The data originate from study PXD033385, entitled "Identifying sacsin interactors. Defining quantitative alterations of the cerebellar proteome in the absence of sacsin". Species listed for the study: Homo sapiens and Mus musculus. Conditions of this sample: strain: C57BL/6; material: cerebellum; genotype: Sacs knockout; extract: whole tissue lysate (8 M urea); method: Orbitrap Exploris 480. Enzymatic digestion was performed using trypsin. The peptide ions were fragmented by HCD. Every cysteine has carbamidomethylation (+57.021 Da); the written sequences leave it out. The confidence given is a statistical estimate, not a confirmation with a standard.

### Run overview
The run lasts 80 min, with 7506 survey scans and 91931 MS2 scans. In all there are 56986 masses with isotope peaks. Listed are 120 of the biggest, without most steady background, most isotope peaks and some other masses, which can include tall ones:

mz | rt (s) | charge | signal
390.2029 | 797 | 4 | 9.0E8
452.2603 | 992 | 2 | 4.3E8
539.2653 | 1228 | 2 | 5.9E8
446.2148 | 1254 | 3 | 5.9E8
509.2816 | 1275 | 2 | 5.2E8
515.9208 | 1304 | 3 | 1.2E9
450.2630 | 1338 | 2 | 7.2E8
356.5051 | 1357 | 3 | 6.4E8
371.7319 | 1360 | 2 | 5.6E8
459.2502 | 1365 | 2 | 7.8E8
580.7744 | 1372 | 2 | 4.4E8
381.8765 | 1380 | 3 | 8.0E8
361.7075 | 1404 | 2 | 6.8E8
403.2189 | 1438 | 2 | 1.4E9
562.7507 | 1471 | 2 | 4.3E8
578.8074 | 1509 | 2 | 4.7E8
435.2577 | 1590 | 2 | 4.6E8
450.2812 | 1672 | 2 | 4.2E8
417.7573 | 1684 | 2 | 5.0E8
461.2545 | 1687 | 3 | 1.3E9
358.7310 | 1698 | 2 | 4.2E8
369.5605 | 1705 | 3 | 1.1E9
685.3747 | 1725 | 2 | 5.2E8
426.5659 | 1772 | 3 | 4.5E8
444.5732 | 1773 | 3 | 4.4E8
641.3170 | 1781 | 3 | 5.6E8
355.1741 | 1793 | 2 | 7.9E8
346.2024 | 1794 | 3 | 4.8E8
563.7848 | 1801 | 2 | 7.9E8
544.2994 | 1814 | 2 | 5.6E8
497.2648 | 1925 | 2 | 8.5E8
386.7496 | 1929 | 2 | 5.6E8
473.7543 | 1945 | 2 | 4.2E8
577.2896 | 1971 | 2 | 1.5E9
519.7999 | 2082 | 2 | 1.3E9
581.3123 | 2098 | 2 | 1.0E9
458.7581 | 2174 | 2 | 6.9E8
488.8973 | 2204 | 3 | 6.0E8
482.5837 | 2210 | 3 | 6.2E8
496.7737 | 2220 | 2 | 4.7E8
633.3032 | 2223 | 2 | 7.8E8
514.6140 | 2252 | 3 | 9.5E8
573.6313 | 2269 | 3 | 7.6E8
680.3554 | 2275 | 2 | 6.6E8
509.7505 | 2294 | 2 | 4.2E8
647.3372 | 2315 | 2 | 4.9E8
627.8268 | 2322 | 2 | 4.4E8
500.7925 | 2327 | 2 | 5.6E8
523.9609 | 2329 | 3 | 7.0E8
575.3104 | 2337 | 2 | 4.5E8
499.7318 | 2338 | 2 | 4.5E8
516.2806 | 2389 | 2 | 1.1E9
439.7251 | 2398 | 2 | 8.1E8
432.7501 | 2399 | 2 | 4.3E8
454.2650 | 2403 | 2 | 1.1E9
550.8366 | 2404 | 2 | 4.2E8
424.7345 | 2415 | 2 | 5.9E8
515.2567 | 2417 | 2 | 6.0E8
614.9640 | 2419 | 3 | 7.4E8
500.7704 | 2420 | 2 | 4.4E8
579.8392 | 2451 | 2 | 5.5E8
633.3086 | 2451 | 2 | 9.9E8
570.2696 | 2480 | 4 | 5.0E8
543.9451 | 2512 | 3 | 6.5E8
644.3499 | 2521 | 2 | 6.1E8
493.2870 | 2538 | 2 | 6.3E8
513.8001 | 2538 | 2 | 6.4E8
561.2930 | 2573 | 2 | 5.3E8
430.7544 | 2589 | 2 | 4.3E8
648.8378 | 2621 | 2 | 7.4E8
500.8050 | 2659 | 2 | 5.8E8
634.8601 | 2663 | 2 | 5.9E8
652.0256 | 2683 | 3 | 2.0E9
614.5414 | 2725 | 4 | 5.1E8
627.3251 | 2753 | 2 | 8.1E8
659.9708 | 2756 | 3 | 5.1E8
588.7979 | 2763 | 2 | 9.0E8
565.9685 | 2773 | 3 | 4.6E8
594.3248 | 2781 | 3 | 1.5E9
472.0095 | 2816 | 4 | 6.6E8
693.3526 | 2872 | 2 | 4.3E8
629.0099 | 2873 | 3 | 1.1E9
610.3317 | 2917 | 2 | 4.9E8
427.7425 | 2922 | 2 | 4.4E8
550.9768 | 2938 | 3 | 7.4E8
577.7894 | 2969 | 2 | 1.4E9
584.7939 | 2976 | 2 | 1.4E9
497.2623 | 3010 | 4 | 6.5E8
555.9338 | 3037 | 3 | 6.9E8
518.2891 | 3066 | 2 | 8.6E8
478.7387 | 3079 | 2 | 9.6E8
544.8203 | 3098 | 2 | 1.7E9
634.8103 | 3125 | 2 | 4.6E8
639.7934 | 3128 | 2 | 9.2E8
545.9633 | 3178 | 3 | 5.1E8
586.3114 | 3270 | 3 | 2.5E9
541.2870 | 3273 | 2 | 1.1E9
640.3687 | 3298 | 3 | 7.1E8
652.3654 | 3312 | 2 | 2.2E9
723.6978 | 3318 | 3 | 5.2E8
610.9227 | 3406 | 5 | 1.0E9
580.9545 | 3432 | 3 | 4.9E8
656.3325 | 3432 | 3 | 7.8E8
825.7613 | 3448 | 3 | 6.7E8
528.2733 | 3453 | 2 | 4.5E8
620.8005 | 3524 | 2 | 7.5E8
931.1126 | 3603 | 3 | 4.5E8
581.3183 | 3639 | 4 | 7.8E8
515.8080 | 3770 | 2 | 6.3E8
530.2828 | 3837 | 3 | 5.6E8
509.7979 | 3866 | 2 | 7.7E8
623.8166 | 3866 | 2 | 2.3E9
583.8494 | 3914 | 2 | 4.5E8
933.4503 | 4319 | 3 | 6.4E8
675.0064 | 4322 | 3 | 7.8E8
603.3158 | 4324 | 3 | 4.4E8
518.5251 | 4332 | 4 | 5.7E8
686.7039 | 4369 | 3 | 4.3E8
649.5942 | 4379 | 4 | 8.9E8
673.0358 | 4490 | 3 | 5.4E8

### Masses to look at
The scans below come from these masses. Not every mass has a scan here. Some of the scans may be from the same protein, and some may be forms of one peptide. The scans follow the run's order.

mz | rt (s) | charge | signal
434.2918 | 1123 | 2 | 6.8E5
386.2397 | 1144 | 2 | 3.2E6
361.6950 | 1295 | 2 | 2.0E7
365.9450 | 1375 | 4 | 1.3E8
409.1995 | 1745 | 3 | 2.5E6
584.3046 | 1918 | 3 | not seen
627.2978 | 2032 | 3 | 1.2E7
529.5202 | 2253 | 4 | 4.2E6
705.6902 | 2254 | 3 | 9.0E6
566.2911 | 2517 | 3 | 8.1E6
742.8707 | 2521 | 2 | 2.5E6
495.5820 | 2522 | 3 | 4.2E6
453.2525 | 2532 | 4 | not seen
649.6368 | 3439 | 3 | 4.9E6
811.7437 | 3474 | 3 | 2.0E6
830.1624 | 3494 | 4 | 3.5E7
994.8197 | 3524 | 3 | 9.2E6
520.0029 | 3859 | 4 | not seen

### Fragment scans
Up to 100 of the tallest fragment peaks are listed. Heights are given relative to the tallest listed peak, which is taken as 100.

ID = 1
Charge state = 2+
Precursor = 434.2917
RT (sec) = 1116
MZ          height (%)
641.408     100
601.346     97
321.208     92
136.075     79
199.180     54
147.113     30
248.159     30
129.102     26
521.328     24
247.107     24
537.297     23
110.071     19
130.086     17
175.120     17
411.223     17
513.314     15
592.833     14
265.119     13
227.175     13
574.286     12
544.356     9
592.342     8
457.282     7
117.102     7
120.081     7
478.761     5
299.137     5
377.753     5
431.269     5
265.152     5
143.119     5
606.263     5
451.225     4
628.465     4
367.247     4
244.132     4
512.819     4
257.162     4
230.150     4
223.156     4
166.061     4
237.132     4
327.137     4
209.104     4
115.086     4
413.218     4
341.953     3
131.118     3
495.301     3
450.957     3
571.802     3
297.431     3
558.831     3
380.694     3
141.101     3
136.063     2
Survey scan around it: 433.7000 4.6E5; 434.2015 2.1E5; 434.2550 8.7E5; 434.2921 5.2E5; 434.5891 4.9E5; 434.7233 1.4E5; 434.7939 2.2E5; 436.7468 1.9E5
Peptide matches: unassigned

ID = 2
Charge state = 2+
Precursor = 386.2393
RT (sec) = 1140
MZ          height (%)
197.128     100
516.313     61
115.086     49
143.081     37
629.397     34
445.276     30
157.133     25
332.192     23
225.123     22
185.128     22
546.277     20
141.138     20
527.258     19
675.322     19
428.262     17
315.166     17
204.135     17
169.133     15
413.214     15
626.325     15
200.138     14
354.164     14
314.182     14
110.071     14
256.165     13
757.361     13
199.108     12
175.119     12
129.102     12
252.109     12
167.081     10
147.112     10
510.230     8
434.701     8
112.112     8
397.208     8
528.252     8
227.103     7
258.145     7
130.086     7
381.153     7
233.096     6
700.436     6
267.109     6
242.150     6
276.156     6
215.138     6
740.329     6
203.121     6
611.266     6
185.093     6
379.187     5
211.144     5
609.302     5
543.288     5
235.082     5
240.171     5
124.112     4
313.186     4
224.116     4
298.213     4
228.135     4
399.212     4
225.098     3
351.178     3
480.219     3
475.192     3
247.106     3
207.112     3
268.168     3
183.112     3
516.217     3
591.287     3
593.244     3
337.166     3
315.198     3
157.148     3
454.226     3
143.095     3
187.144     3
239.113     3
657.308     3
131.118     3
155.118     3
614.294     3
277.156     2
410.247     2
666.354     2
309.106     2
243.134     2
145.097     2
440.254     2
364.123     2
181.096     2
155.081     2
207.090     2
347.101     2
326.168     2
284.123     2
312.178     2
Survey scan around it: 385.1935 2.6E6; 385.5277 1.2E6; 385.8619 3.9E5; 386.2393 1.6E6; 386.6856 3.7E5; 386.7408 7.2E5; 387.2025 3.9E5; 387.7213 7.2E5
Peptide matches:
#1 AALAIQGK: 0.99
Source protein: Purkinje cell protein 4-like protein 1 (Pcp4l1, Q6W8Q3)
Peak labels: 115.086 (a2); 129.102 (y1-H2O); 130.086 (y1-NH3); 143.081 (b2); 147.112 (y1); 204.135 (y2); 256.165 (b3); 298.213 (internal-LAI); 313.186 (internal-AIQ); 314.182 (y3-H2O); 315.166 (y3-NH3); 315.198 (y6^2); 332.192 (y3); 445.276 (y4); 516.313 (y5); 629.397 (y6); 700.436 (y7)

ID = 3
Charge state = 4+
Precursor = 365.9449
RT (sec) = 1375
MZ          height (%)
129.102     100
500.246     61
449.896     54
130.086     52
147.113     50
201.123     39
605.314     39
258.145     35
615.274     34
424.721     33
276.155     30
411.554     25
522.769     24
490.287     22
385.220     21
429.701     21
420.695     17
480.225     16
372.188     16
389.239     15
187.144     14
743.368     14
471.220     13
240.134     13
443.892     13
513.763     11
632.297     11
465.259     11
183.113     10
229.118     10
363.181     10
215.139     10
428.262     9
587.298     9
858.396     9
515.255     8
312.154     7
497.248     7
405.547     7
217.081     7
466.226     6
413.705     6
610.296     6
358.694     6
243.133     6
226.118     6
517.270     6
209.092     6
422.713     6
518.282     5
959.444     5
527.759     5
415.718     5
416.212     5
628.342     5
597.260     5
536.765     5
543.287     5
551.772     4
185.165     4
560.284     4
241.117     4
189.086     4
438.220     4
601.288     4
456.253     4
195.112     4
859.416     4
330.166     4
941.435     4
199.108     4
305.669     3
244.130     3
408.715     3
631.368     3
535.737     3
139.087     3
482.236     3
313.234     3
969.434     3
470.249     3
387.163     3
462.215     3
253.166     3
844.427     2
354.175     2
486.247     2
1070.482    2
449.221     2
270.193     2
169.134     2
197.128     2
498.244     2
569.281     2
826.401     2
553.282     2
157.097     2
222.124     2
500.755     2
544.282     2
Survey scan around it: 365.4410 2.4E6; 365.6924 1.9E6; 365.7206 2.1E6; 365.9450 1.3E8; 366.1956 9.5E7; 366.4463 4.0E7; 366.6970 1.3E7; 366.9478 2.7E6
Peptide matches:
#1 LDLRDDKDTIEK: 0.99
Source protein: Ras-related C3 botulinum toxin substrate 1 (Rac1, P63001) (or a close relative)
Peak labels: 129.102 (y1-H2O); 130.086 (y1-NH3); 147.113 (y1); 201.123 (a2); 229.118 (b2); 258.145 (y2-H2O); 276.155 (y2); 312.154 (internal-DTI-H2O); 330.166 (internal-DTI); 358.694 (y6-NH3^2); 385.220 (internal-DLR); 387.163 (internal-RDD); 389.239 (y3); 411.554 (y10^3); 415.718 (y7-H2O^2); 416.212 (y7-NH3^2); 424.721 (y7^2); 449.896 (y11^3); 482.236 (y8^2); 486.247 (b8^2); 490.287 (y4); 500.246 (internal-DLRD); 515.255 (internal-RDDK); 527.759 (b9-H2O^2); 536.765 (b9^2); 551.772 (y9-NH3^2); 560.284 (y9^2); 587.298 (y5-H2O); 605.314 (y5)

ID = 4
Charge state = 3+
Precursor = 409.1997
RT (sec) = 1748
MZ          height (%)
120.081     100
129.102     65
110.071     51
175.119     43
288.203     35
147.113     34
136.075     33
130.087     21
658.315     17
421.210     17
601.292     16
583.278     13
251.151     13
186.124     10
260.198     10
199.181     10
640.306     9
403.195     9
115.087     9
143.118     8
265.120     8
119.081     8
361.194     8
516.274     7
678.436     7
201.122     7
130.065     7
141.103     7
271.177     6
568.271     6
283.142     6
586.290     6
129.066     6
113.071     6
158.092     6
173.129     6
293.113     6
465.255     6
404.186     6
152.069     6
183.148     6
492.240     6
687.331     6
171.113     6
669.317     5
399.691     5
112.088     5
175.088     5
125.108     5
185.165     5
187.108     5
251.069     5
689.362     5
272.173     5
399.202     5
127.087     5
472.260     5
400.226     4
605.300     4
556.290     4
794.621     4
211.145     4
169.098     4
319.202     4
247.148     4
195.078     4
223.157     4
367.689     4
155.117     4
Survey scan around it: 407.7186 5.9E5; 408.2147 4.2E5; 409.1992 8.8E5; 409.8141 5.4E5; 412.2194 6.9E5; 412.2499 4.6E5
Peptide matches:
#1 KYEFGES[Dehydrated]DLR: 0.45
#2 KYEFGESD[Dehydrated]LR: 0.35
#3 KYEFGE[Dehydrated]SDLR: 0.10
These differ only in where the modification sits.
Source protein: Cytoplasmic dynein 1 heavy chain 1 (Dync1h1, Q9JHU4)
Peak labels for the first candidate: 112.088 (R-NH3 immonium); 120.081 (F immonium); 136.075 (Y immonium); 158.092 (y1-NH3); 175.119 (y1); 265.120 (internal-YE-CO); 271.177 (y2-NH3); 288.203 (y2); 293.113 (internal-YE); 403.195 (y7^2); 404.186 (b3-NH3); 421.210 (b3); 568.271 (b4); 583.278 (y5-H2O); 601.292 (y5); 640.306 (y6-H2O); 658.315 (y6)

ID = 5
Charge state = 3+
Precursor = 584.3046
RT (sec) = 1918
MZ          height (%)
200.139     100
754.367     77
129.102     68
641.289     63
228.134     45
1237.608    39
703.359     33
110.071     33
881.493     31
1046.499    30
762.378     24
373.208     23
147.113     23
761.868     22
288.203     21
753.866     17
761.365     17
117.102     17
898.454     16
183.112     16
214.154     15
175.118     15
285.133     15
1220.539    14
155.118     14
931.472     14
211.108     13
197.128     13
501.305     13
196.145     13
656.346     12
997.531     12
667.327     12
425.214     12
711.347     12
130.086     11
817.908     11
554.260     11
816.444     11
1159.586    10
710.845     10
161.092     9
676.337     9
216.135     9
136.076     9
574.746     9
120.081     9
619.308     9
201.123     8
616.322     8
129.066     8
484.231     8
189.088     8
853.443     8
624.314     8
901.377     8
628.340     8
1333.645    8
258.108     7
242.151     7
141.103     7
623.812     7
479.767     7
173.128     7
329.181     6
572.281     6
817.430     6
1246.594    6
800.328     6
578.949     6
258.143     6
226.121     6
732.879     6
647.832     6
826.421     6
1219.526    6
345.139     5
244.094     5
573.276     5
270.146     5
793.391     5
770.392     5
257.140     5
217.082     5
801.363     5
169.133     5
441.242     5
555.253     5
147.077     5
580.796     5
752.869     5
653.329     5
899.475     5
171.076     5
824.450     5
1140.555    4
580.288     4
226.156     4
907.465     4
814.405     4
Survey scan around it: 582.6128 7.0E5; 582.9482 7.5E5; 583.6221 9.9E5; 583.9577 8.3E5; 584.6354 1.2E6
Peptide matches:
#1 VQASKPASEVISEYSR: 0.99
Source protein: Vesicle transport protein USE1 (Use1, Q9CQ56)
Peak labels: 136.076 (Y immonium); 175.118 (y1); 200.139 (a2); 211.108 (b2-NH3); 228.134 (b2); 425.214 (y3); 554.260 (y4); 619.308 (y11^2); 641.289 (y5); 753.866 (y14-NH3^2); 754.367 (y6); 762.378 (y14^2); 817.908 (y15-NH3^2); 826.421 (y15^2); 853.443 (y7); 898.454 (b9); 997.531 (b10); 1140.555 (y10); 1237.608 (y11)

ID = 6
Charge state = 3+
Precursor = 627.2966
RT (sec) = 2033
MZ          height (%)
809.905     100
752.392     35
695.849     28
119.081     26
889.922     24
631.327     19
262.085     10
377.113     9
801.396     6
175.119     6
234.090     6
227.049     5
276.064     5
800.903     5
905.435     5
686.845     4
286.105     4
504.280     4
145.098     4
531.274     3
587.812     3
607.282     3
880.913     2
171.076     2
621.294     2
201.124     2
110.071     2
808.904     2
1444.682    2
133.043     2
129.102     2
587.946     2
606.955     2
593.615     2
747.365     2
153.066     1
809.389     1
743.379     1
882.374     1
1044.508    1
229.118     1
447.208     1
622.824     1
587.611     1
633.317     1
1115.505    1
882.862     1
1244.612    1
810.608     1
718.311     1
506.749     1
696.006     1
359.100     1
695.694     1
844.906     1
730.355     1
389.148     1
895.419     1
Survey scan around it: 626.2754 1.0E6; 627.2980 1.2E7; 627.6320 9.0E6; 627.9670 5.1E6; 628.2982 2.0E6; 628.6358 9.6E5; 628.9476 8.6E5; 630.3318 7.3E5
Peptide matches:
#1 TCDLESLRGTNESLER: 0.99
Source protein: Glial fibrillary acidic protein (Gfap, P03995)
Peak labels: 133.043 (C(cam) immonium); 175.119 (y1); 201.124 (internal-SL); 229.118 (internal-DL); 234.090 (a2); 262.085 (b2); 276.064 (internal-CD); 359.100 (b3-H2O); 377.113 (b3); 389.148 (internal-CDL); 504.280 (y4); 531.274 (y9^2); 587.812 (y10^2); 593.615 (y15^3); 621.294 (p-H2O^3); 631.327 (y11^2); 633.317 (y5); 686.845 (y12-H2O^2); 695.849 (y12^2); 743.379 (y13-H2O^2); 747.365 (y6); 752.392 (y13^2); 800.903 (y14-H2O^2); 801.396 (y14-NH3^2); 809.905 (y14^2); 880.913 (y15-H2O^2); 889.922 (y15^2); 905.435 (y8); 1044.508 (y9-NH3); 1115.505 (b10-H2O); 1244.612 (y11-NH3)

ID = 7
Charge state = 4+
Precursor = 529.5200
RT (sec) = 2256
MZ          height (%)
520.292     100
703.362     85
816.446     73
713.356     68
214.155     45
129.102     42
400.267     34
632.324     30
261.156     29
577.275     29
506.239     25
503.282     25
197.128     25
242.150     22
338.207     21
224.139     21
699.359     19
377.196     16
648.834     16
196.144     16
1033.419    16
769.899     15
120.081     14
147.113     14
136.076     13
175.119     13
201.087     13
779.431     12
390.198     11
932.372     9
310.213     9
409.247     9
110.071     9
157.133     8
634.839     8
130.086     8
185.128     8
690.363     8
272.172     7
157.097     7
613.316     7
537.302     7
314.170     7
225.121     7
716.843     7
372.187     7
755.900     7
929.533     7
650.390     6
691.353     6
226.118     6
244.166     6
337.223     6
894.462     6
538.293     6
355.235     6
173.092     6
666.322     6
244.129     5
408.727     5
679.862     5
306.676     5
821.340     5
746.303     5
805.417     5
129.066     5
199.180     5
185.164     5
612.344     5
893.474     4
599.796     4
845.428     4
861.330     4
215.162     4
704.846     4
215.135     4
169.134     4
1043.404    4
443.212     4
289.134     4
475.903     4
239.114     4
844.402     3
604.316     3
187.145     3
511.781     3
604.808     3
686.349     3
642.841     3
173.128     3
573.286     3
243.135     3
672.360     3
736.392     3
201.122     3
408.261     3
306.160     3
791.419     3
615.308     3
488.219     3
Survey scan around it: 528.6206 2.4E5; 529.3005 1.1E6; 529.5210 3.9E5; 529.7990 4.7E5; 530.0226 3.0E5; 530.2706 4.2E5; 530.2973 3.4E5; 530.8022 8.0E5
Peptide matches:
#1 THFRTPRPMTAELAEAMR: 0.99
Source protein: Contactin-associated protein 1 (Cntnap1, O54991)
Peak labels: 110.071 (H immonium); 120.081 (F immonium); 175.119 (y1); 239.114 (b2); 289.134 (y2-NH3); 306.160 (y2); 314.170 (internal-AEL); 377.196 (y3); 443.212 (internal-ELAE); 475.903 (b12^3); 506.239 (y4); 577.275 (y5); 604.316 (b10-H2O^2); 604.808 (b10-NH3^2); 613.316 (b10^2); 648.834 (b11^2); 690.363 (y6); 704.846 (b12-NH3^2); 713.356 (b12^2); 769.899 (b13^2); 805.417 (b14^2)
Likely co-fragmented peptide: QLIAELENK/2 at m/z 529.30, with 147.113 (y1); 242.150 (b2); 261.156 (y2); 355.235 (b3); 390.198 (y3); 503.282 (y4); 632.324 (y5); 703.362 (y6); 816.446 (y7); 929.533 (y8)

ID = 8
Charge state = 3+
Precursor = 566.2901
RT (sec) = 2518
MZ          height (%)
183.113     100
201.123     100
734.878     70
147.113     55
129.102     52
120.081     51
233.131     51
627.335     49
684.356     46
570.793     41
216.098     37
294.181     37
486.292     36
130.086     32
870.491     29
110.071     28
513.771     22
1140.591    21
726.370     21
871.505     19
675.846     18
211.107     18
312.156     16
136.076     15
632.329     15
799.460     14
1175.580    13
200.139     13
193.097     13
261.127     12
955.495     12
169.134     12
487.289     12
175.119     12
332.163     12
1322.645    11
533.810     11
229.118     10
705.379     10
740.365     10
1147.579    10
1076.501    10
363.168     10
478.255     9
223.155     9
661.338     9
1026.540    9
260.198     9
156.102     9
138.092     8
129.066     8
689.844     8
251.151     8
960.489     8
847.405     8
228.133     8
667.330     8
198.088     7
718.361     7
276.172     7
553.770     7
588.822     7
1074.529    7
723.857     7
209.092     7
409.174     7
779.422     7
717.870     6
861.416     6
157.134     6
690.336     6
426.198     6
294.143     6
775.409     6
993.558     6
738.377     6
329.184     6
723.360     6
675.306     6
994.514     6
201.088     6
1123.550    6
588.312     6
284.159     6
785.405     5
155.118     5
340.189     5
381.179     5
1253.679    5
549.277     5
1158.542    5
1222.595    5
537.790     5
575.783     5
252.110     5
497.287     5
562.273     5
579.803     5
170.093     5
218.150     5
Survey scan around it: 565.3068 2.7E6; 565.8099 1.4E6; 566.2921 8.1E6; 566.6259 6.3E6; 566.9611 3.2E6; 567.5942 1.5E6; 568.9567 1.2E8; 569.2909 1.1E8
Peptide matches:
#1 EVTNLNAYRENVFK: 0.99
Source protein: Acidic leucine-rich nuclear phosphoprotein 32 family member A (Anp32a, O35381)
Peak labels: 120.081 (F immonium); 129.102 (y1-H2O); 130.086 (y1-NH3); 136.076 (Y immonium); 147.113 (y1); 198.088 (internal-TN-H2O); 200.139 (internal-NL-CO); 201.123 (a2); 211.107 (b2-H2O); 216.098 (internal-TN); 228.133 (internal-NL); 229.118 (b2); 276.172 (y2-H2O); 294.181 (y2); 312.156 (b3-H2O); 329.184 (internal-TNL); 426.198 (b4-H2O); 478.255 (y7^2); 513.771 (y8^2); 562.273 (y9-NH3^2); 570.793 (y9^2); 627.335 (y10^2); 675.846 (y11-NH3^2); 684.356 (y11^2); 726.370 (y12-NH3^2); 734.878 (y12^2); 775.409 (y6-NH3); 955.495 (y7); 1026.540 (y8); 1123.550 (y9-NH3); 1140.591 (y9)

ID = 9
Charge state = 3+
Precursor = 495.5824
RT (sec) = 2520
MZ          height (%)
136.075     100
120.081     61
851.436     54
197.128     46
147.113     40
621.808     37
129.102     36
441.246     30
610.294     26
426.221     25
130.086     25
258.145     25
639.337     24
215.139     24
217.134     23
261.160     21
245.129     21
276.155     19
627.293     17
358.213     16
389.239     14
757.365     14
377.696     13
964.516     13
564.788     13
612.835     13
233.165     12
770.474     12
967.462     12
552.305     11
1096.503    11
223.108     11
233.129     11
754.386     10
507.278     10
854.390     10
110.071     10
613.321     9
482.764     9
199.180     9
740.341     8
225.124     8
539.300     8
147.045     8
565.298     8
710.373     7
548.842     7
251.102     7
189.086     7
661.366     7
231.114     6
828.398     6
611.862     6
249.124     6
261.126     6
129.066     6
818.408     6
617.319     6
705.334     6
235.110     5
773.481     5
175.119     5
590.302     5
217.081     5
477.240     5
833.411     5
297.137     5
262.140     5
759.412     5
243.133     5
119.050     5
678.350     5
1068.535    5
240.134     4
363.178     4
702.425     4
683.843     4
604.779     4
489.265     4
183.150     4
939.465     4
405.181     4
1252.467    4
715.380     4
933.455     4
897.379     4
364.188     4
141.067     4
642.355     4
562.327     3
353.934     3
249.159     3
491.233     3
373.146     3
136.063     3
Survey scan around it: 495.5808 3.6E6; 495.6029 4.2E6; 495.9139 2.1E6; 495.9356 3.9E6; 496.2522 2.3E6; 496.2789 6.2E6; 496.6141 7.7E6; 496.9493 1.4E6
Peptide matches:
#1 ELNDRFASYIEK: 0.99
Source protein: Glial fibrillary acidic protein (Gfap, P03995)
Peak labels: 120.081 (F immonium); 129.102 (y1-H2O); 130.086 (y1-NH3); 136.075 (Y immonium); 147.113 (y1); 215.139 (a2); 223.108 (internal-SY-CO); 225.124 (b2-H2O); 243.133 (b2); 251.102 (internal-SY); 258.145 (y2-H2O); 276.155 (y2); 364.188 (internal-SYI); 389.239 (y3); 507.278 (y8^2); 552.305 (y4); 564.788 (y9^2); 610.294 (b5-H2O); 621.808 (y10^2); 639.337 (y5); 678.350 (y11^2); 710.373 (y6); 757.365 (b6-H2O); 828.398 (b7-H2O); 1096.503 (b9)

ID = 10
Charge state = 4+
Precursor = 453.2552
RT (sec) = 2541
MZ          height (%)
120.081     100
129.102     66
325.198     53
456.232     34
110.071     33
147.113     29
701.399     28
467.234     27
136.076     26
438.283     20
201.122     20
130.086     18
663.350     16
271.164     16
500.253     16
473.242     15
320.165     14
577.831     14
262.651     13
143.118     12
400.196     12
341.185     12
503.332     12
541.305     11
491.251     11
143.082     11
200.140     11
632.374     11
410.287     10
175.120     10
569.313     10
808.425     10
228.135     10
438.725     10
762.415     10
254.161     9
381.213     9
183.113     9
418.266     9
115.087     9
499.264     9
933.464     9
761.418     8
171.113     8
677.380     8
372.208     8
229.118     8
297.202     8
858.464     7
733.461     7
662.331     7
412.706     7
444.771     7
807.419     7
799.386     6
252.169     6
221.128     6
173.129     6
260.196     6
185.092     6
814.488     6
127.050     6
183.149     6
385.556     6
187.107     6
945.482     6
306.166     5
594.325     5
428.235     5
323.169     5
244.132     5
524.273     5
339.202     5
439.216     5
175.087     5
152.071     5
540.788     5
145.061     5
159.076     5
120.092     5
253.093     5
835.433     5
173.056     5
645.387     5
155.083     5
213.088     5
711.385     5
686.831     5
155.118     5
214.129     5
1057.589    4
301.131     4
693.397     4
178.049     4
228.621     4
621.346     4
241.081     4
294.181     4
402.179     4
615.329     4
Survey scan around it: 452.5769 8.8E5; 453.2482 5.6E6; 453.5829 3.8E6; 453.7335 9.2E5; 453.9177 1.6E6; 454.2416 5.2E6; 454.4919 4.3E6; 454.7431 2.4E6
Peptide matches:
#1 GRQNISPDKIPWSALK: 0.99
Source protein: Cytoplasmic dynein 1 heavy chain 1 (Dync1h1, Q9JHU4)
Peak labels: 129.102 (y1-H2O); 130.086 (y1-NH3); 147.113 (y1); 201.122 (y4-NH3^2); 214.129 (b2); 228.621 (b4^2); 260.196 (y2); 320.165 (b6-NH3^2); 385.556 (y10^3); 418.266 (y4); 428.235 (a4); 456.232 (b4); 569.313 (b5); 577.831 (y10^2); 621.346 (y11^2); 701.399 (y6); 814.488 (y7)

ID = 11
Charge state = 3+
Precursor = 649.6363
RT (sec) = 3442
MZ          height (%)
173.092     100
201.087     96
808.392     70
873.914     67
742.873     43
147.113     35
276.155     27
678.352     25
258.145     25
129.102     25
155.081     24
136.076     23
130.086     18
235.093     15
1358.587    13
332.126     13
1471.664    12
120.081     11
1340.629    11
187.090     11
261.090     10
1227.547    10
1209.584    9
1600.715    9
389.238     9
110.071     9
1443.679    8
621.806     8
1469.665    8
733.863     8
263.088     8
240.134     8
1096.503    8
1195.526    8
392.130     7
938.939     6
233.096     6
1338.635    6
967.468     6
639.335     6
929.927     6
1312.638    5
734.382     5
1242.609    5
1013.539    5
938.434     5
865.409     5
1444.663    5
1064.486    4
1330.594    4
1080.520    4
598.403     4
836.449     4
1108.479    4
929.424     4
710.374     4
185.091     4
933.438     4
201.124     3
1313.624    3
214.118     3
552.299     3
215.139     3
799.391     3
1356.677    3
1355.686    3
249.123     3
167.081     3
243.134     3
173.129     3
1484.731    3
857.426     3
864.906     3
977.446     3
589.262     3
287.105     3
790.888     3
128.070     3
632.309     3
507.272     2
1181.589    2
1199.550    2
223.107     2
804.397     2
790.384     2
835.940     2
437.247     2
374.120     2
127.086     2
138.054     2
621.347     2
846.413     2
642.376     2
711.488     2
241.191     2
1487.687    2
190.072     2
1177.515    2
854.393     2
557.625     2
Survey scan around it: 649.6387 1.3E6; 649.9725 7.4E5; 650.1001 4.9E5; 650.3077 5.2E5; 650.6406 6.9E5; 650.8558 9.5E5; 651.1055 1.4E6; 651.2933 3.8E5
Relative to scan 9, the neutral mass is about 462.16 Da heavier. Recurring here: scan 9's y2, y3, y4, y5, y6, y8^2, y10^2 and y11^2.
Peptide matches:
#1 AEMMELNDRFASYIEK: 0.99
Source protein: Glial fibrillary acidic protein (Gfap, P03995)
Peak labels: 120.081 (F immonium); 129.102 (y1-H2O); 130.086 (y1-NH3); 136.076 (Y immonium); 147.113 (y1); 173.092 (a2); 201.087 (b2); 215.139 (internal-EL-CO); 233.096 (internal-EM-CO); 235.093 (internal-MM-CO); 243.134 (internal-EL); 258.145 (y2-H2O); 261.090 (internal-EM); 263.088 (internal-MM); 276.155 (y2); 332.126 (b3); 374.120 (internal-EMM-H2O); 389.238 (y3); 392.130 (internal-EMM); 507.272 (y8^2); 552.299 (y4); 621.806 (y10^2); 639.335 (y5); 678.352 (y11^2); 710.374 (y6); 733.863 (y12-H2O^2); 742.873 (y12^2); 799.391 (y13-H2O^2); 808.392 (y13^2); 864.906 (y14-H2O^2); 865.409 (y14-NH3^2); 873.914 (y14^2); 929.424 (y15-H2O^2); 929.927 (y15-NH3^2); 938.434 (y15^2); 938.939 (y15^2 13C); 1013.539 (y8); 1242.609 (y10); 1355.686 (y11); 1484.731 (y12)

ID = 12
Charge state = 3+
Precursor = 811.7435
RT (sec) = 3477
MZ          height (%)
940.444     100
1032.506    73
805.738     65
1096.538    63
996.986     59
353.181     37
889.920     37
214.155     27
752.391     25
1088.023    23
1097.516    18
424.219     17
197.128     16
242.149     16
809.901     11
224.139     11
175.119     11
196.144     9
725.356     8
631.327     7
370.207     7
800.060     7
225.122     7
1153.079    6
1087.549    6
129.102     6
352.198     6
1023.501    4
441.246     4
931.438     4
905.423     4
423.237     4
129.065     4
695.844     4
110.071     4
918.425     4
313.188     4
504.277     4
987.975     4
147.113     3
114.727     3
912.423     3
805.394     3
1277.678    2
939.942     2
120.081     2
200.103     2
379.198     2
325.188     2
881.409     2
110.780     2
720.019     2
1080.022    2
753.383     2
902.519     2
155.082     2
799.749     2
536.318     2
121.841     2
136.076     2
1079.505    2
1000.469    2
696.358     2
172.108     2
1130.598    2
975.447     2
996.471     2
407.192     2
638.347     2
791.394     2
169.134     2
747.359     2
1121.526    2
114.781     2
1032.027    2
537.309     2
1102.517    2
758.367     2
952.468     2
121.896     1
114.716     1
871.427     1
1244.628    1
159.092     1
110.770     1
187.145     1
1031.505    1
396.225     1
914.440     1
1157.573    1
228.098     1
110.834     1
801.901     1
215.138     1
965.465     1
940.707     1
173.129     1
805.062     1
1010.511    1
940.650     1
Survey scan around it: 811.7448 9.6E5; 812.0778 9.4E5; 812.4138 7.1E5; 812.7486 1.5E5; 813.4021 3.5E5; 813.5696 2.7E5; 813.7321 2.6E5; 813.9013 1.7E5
Against scan 6, this peptide measures about 553.34 Da heavier. Recurring here: scan 6's y4, y6, y8, y11^2, y12^2, y13^2, y14^2 and y15^2.
Peptide matches:
#1 QLQALTCDLESLRGTNESLER: 0.90
Source protein: Glial fibrillary acidic protein (Gfap, P03995)
Peak labels: 172.108 (internal-QA-CO); 175.119 (y1); 187.145 (internal-LT-CO); 197.128 (internal-LT-H2O); 200.103 (internal-QA); 214.155 (a2); 215.138 (internal-LT); 224.139 (b2-H2O); 225.122 (b2-NH3); 242.149 (b2); 313.188 (internal-LQA); 352.198 (b3-H2O); 353.181 (b3-NH3); 370.207 (b3); 423.237 (b4-H2O); 424.219 (b4-NH3); 441.246 (b4); 504.277 (y4); 536.318 (b5-H2O); 537.309 (b5-NH3); 631.327 (y11^2); 638.347 (b6-NH3); 695.844 (y12^2); 747.359 (y6); 752.391 (y13^2); 805.738 (p-H2O^3); 809.901 (y14^2); 881.409 (y15-NH3^2); 889.920 (y15^2); 905.423 (y8); 912.423 (b8-H2O); 931.438 (y16-H2O^2); 940.444 (y16^2); 965.465 (b17^2); 987.975 (y17-H2O^2); 996.986 (y17^2); 1000.469 (b18-NH3^2); 1023.501 (y18-H2O^2); 1032.506 (y18^2); 1088.023 (y19-NH3^2); 1096.538 (y19^2); 1121.526 (b20-NH3^2); 1153.079 (y20^2); 1244.628 (y11-NH3)

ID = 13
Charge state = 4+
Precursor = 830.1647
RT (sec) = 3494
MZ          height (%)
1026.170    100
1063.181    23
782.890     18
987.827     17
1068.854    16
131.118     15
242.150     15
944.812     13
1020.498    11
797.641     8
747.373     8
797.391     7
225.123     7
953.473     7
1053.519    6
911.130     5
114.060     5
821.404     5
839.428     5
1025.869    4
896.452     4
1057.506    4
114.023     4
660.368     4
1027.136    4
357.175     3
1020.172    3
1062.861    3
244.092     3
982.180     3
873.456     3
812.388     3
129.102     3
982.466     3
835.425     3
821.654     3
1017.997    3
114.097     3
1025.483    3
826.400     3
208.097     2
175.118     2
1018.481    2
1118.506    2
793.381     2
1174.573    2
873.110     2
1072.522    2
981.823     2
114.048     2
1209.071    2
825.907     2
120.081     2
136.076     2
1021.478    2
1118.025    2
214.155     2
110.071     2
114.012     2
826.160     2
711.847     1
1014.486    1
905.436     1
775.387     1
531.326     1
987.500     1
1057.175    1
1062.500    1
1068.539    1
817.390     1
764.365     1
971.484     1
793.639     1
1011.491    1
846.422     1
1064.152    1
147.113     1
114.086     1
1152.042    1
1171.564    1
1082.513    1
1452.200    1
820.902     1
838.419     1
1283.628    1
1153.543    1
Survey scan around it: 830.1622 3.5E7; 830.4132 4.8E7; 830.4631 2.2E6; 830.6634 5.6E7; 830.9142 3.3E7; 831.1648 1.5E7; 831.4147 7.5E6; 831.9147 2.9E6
Peptide matches:
#1 LQDETNLRLEAENNLAAYRQEADEATLAR: 0.99
Source protein: Glial fibrillary acidic protein (Gfap, P03995)
Peak labels: 136.076 (Y immonium); 175.118 (y1); 214.155 (a2); 225.123 (b2-NH3); 242.150 (b2); 244.092 (internal-QD); 357.175 (b3); 531.326 (y5); 660.368 (y6); 711.847 (y12^2); 747.373 (y13^2); 775.387 (y7); 782.890 (y14^2); 812.388 (b14-NH3^2); 820.902 (b14^2); 825.907 (p-NH3^4); 826.160 (p-NH3^4 13C); 835.425 (y22^3); 839.428 (y15^2); 846.422 (y8); 873.110 (y23^3); 896.452 (y16^2); 911.130 (y24^3); 944.812 (y25^3); 953.473 (y17^2); 987.827 (y26^3); 1017.997 (y18^2); 1021.478 (b18-NH3^2); 1026.170 (y27^3); 1053.519 (y19^2); 1068.854 (y28^3); 1118.025 (y20^2); 1174.573 (y21^2)

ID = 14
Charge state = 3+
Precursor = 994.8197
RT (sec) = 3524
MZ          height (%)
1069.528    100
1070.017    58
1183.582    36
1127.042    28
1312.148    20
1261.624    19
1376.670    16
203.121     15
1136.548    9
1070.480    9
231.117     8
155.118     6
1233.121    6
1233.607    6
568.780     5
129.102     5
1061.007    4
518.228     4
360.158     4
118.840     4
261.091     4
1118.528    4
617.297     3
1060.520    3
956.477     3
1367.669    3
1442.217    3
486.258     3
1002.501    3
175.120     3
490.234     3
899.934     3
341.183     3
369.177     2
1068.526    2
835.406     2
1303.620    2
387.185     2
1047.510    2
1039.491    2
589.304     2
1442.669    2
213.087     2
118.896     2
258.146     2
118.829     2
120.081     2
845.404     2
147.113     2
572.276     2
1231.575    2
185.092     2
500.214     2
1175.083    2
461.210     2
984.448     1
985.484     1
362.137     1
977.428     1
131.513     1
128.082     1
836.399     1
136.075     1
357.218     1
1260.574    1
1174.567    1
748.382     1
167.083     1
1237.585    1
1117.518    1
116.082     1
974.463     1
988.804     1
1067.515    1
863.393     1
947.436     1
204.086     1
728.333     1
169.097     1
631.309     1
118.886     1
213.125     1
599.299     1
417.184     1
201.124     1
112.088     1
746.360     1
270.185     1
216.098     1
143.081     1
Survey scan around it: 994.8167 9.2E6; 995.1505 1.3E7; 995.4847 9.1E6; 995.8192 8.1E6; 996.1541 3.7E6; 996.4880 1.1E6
Peptide matches:
#1 VMETGVIDPEIQRYNTPGFSGCLSGVR: 0.99
Source protein: Contactin-associated protein 1 (Cntnap1, O54991)
Peak labels: 112.088 (R-NH3 immonium); 120.081 (F immonium); 136.075 (Y immonium); 175.120 (y1); 185.092 (internal-DP-CO); 201.124 (internal-LS); 203.121 (a2); 213.087 (internal-DP); 216.098 (internal-NT); 231.117 (b2); 258.146 (internal-TGV); 261.091 (internal-ME); 360.158 (b3); 362.137 (internal-MET); 387.185 (internal-ETGV); 461.210 (b4); 490.234 (a5); 500.214 (b5-H2O); 518.228 (b5); 568.780 (y11^2); 589.304 (a6); 617.297 (b6); 748.382 (y7); 835.406 (y8); 845.404 (b8); 899.934 (y16^2); 956.477 (y17^2); 988.804 (p-H2O^3); 1039.491 (y10); 1060.520 (y19-H2O^2); 1061.007 (y19-NH3^2); 1069.528 (y19^2); 1118.528 (y11-H2O); 1127.042 (y20^2); 1136.548 (y11); 1174.567 (y21-H2O^2); 1175.083 (y21-NH3^2); 1183.582 (y21^2); 1233.121 (y22^2); 1237.585 (y12); 1261.624 (y23^2); 1303.620 (y24-NH3^2); 1312.148 (y24^2); 1367.669 (y25-H2O^2); 1376.670 (y25^2); 1442.217 (y26^2)

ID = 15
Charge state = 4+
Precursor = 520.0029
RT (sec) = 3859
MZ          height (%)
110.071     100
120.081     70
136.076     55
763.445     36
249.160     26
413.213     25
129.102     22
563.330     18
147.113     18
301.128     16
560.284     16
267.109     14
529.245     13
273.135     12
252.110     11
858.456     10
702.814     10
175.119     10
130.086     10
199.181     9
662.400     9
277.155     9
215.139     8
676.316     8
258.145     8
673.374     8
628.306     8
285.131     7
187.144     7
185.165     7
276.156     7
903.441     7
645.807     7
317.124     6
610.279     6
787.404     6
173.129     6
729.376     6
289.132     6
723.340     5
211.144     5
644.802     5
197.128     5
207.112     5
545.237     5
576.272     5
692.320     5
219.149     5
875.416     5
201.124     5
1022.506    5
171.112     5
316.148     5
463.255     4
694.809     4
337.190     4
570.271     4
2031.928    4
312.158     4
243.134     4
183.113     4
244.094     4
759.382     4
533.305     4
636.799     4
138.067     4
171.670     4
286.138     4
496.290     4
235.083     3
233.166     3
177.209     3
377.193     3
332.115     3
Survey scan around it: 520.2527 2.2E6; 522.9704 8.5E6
Peptide matches:
#1 HYLDFINH[Oxidation]YANLFHEK: 0.75
#2 none of these: 0.25
Source protein: Cytoplasmic dynein 1 heavy chain 1 (Dync1h1, Q9JHU4), if the peptide is right
Peak labels: 110.071 (H immonium); 120.081 (F immonium); 129.102 (y1-H2O); 130.086 (y1-NH3); 136.076 (Y immonium); 147.113 (y1); 207.112 (y3^2); 249.160 (internal-YL-CO); 258.145 (y2-H2O); 267.109 (internal-HE); 273.135 (a2); 276.156 (y2); 277.155 (internal-YL); 289.132 (internal-H[Oxidation]Y-CO); 301.128 (b2); 317.124 (internal-H[Oxidation]Y); 337.190 (y5^2); 413.213 (y3); 529.245 (b4); 560.284 (y4); 610.279 (b9^2); 636.799 (b10-H2O^2); 644.802 (y10^2); 645.807 (b10^2); 673.374 (y5); 676.316 (b5); 702.814 (b11^2); 787.404 (y6); 858.456 (y7); 903.441 (b7)

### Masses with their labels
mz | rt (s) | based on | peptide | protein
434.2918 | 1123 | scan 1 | unassigned | -
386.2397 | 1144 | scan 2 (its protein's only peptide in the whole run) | AALAIQGK | Pcp4l1 (rests on one peptide)
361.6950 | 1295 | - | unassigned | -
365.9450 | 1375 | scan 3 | LDLRDDKDTIEK | Rac1 (or a close relative)
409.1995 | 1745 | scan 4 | KYEFGES[Dehydrated]DLR (site uncertain) | Dync1h1
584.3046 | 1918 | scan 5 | VQASKPASEVISEYSR | Use1
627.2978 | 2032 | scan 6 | TCDLESLRGTNESLER | Gfap
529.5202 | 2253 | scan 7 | THFRTPRPMTAELAEAMR | Cntnap1
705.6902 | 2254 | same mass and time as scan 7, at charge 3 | THFRTPRPMTAELAEAMR | Cntnap1
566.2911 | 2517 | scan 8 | EVTNLNAYRENVFK | Anp32a
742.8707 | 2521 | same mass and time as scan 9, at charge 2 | ELNDRFASYIEK | Gfap
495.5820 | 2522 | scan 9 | ELNDRFASYIEK | Gfap
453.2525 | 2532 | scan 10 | GRQNISPDKIPWSALK | Dync1h1
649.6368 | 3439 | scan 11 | AEMMELNDRFASYIEK | Gfap
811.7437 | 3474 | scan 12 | QLQALTCDLESLRGTNESLER | Gfap
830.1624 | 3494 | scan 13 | LQDETNLRLEAENNLAAYRQEADEATLAR | Gfap
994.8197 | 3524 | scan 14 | VMETGVIDPEIQRYNTPGFSGCLSGVR | Cntnap1
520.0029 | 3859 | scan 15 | HYLDFINH[Oxidation]YANLFHEK (uncertain) | Dync1h1, if the peptide is right

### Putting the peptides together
- Scans 4 and 10: 2 peptides of Cytoplasmic dynein 1 heavy chain 1 (Dync1h1, Q9JHU4). These scans cover residues 4202-4211 and 4227-4242 of its 4644 residues. Scan 15 may belong here too.
- Scans 6, 9, 11, 12 and 13: 5 peptides of Glial fibrillary acidic protein (Gfap, P03995). These scans cover residues 68-83, 152-180 and 285-305 of its 430 residues.
- Scans 7 and 14: 2 peptides of Contactin-associated protein 1 (Cntnap1, O54991). These scans cover residues 1189-1215 and 1224-1241 of its 1385 residues.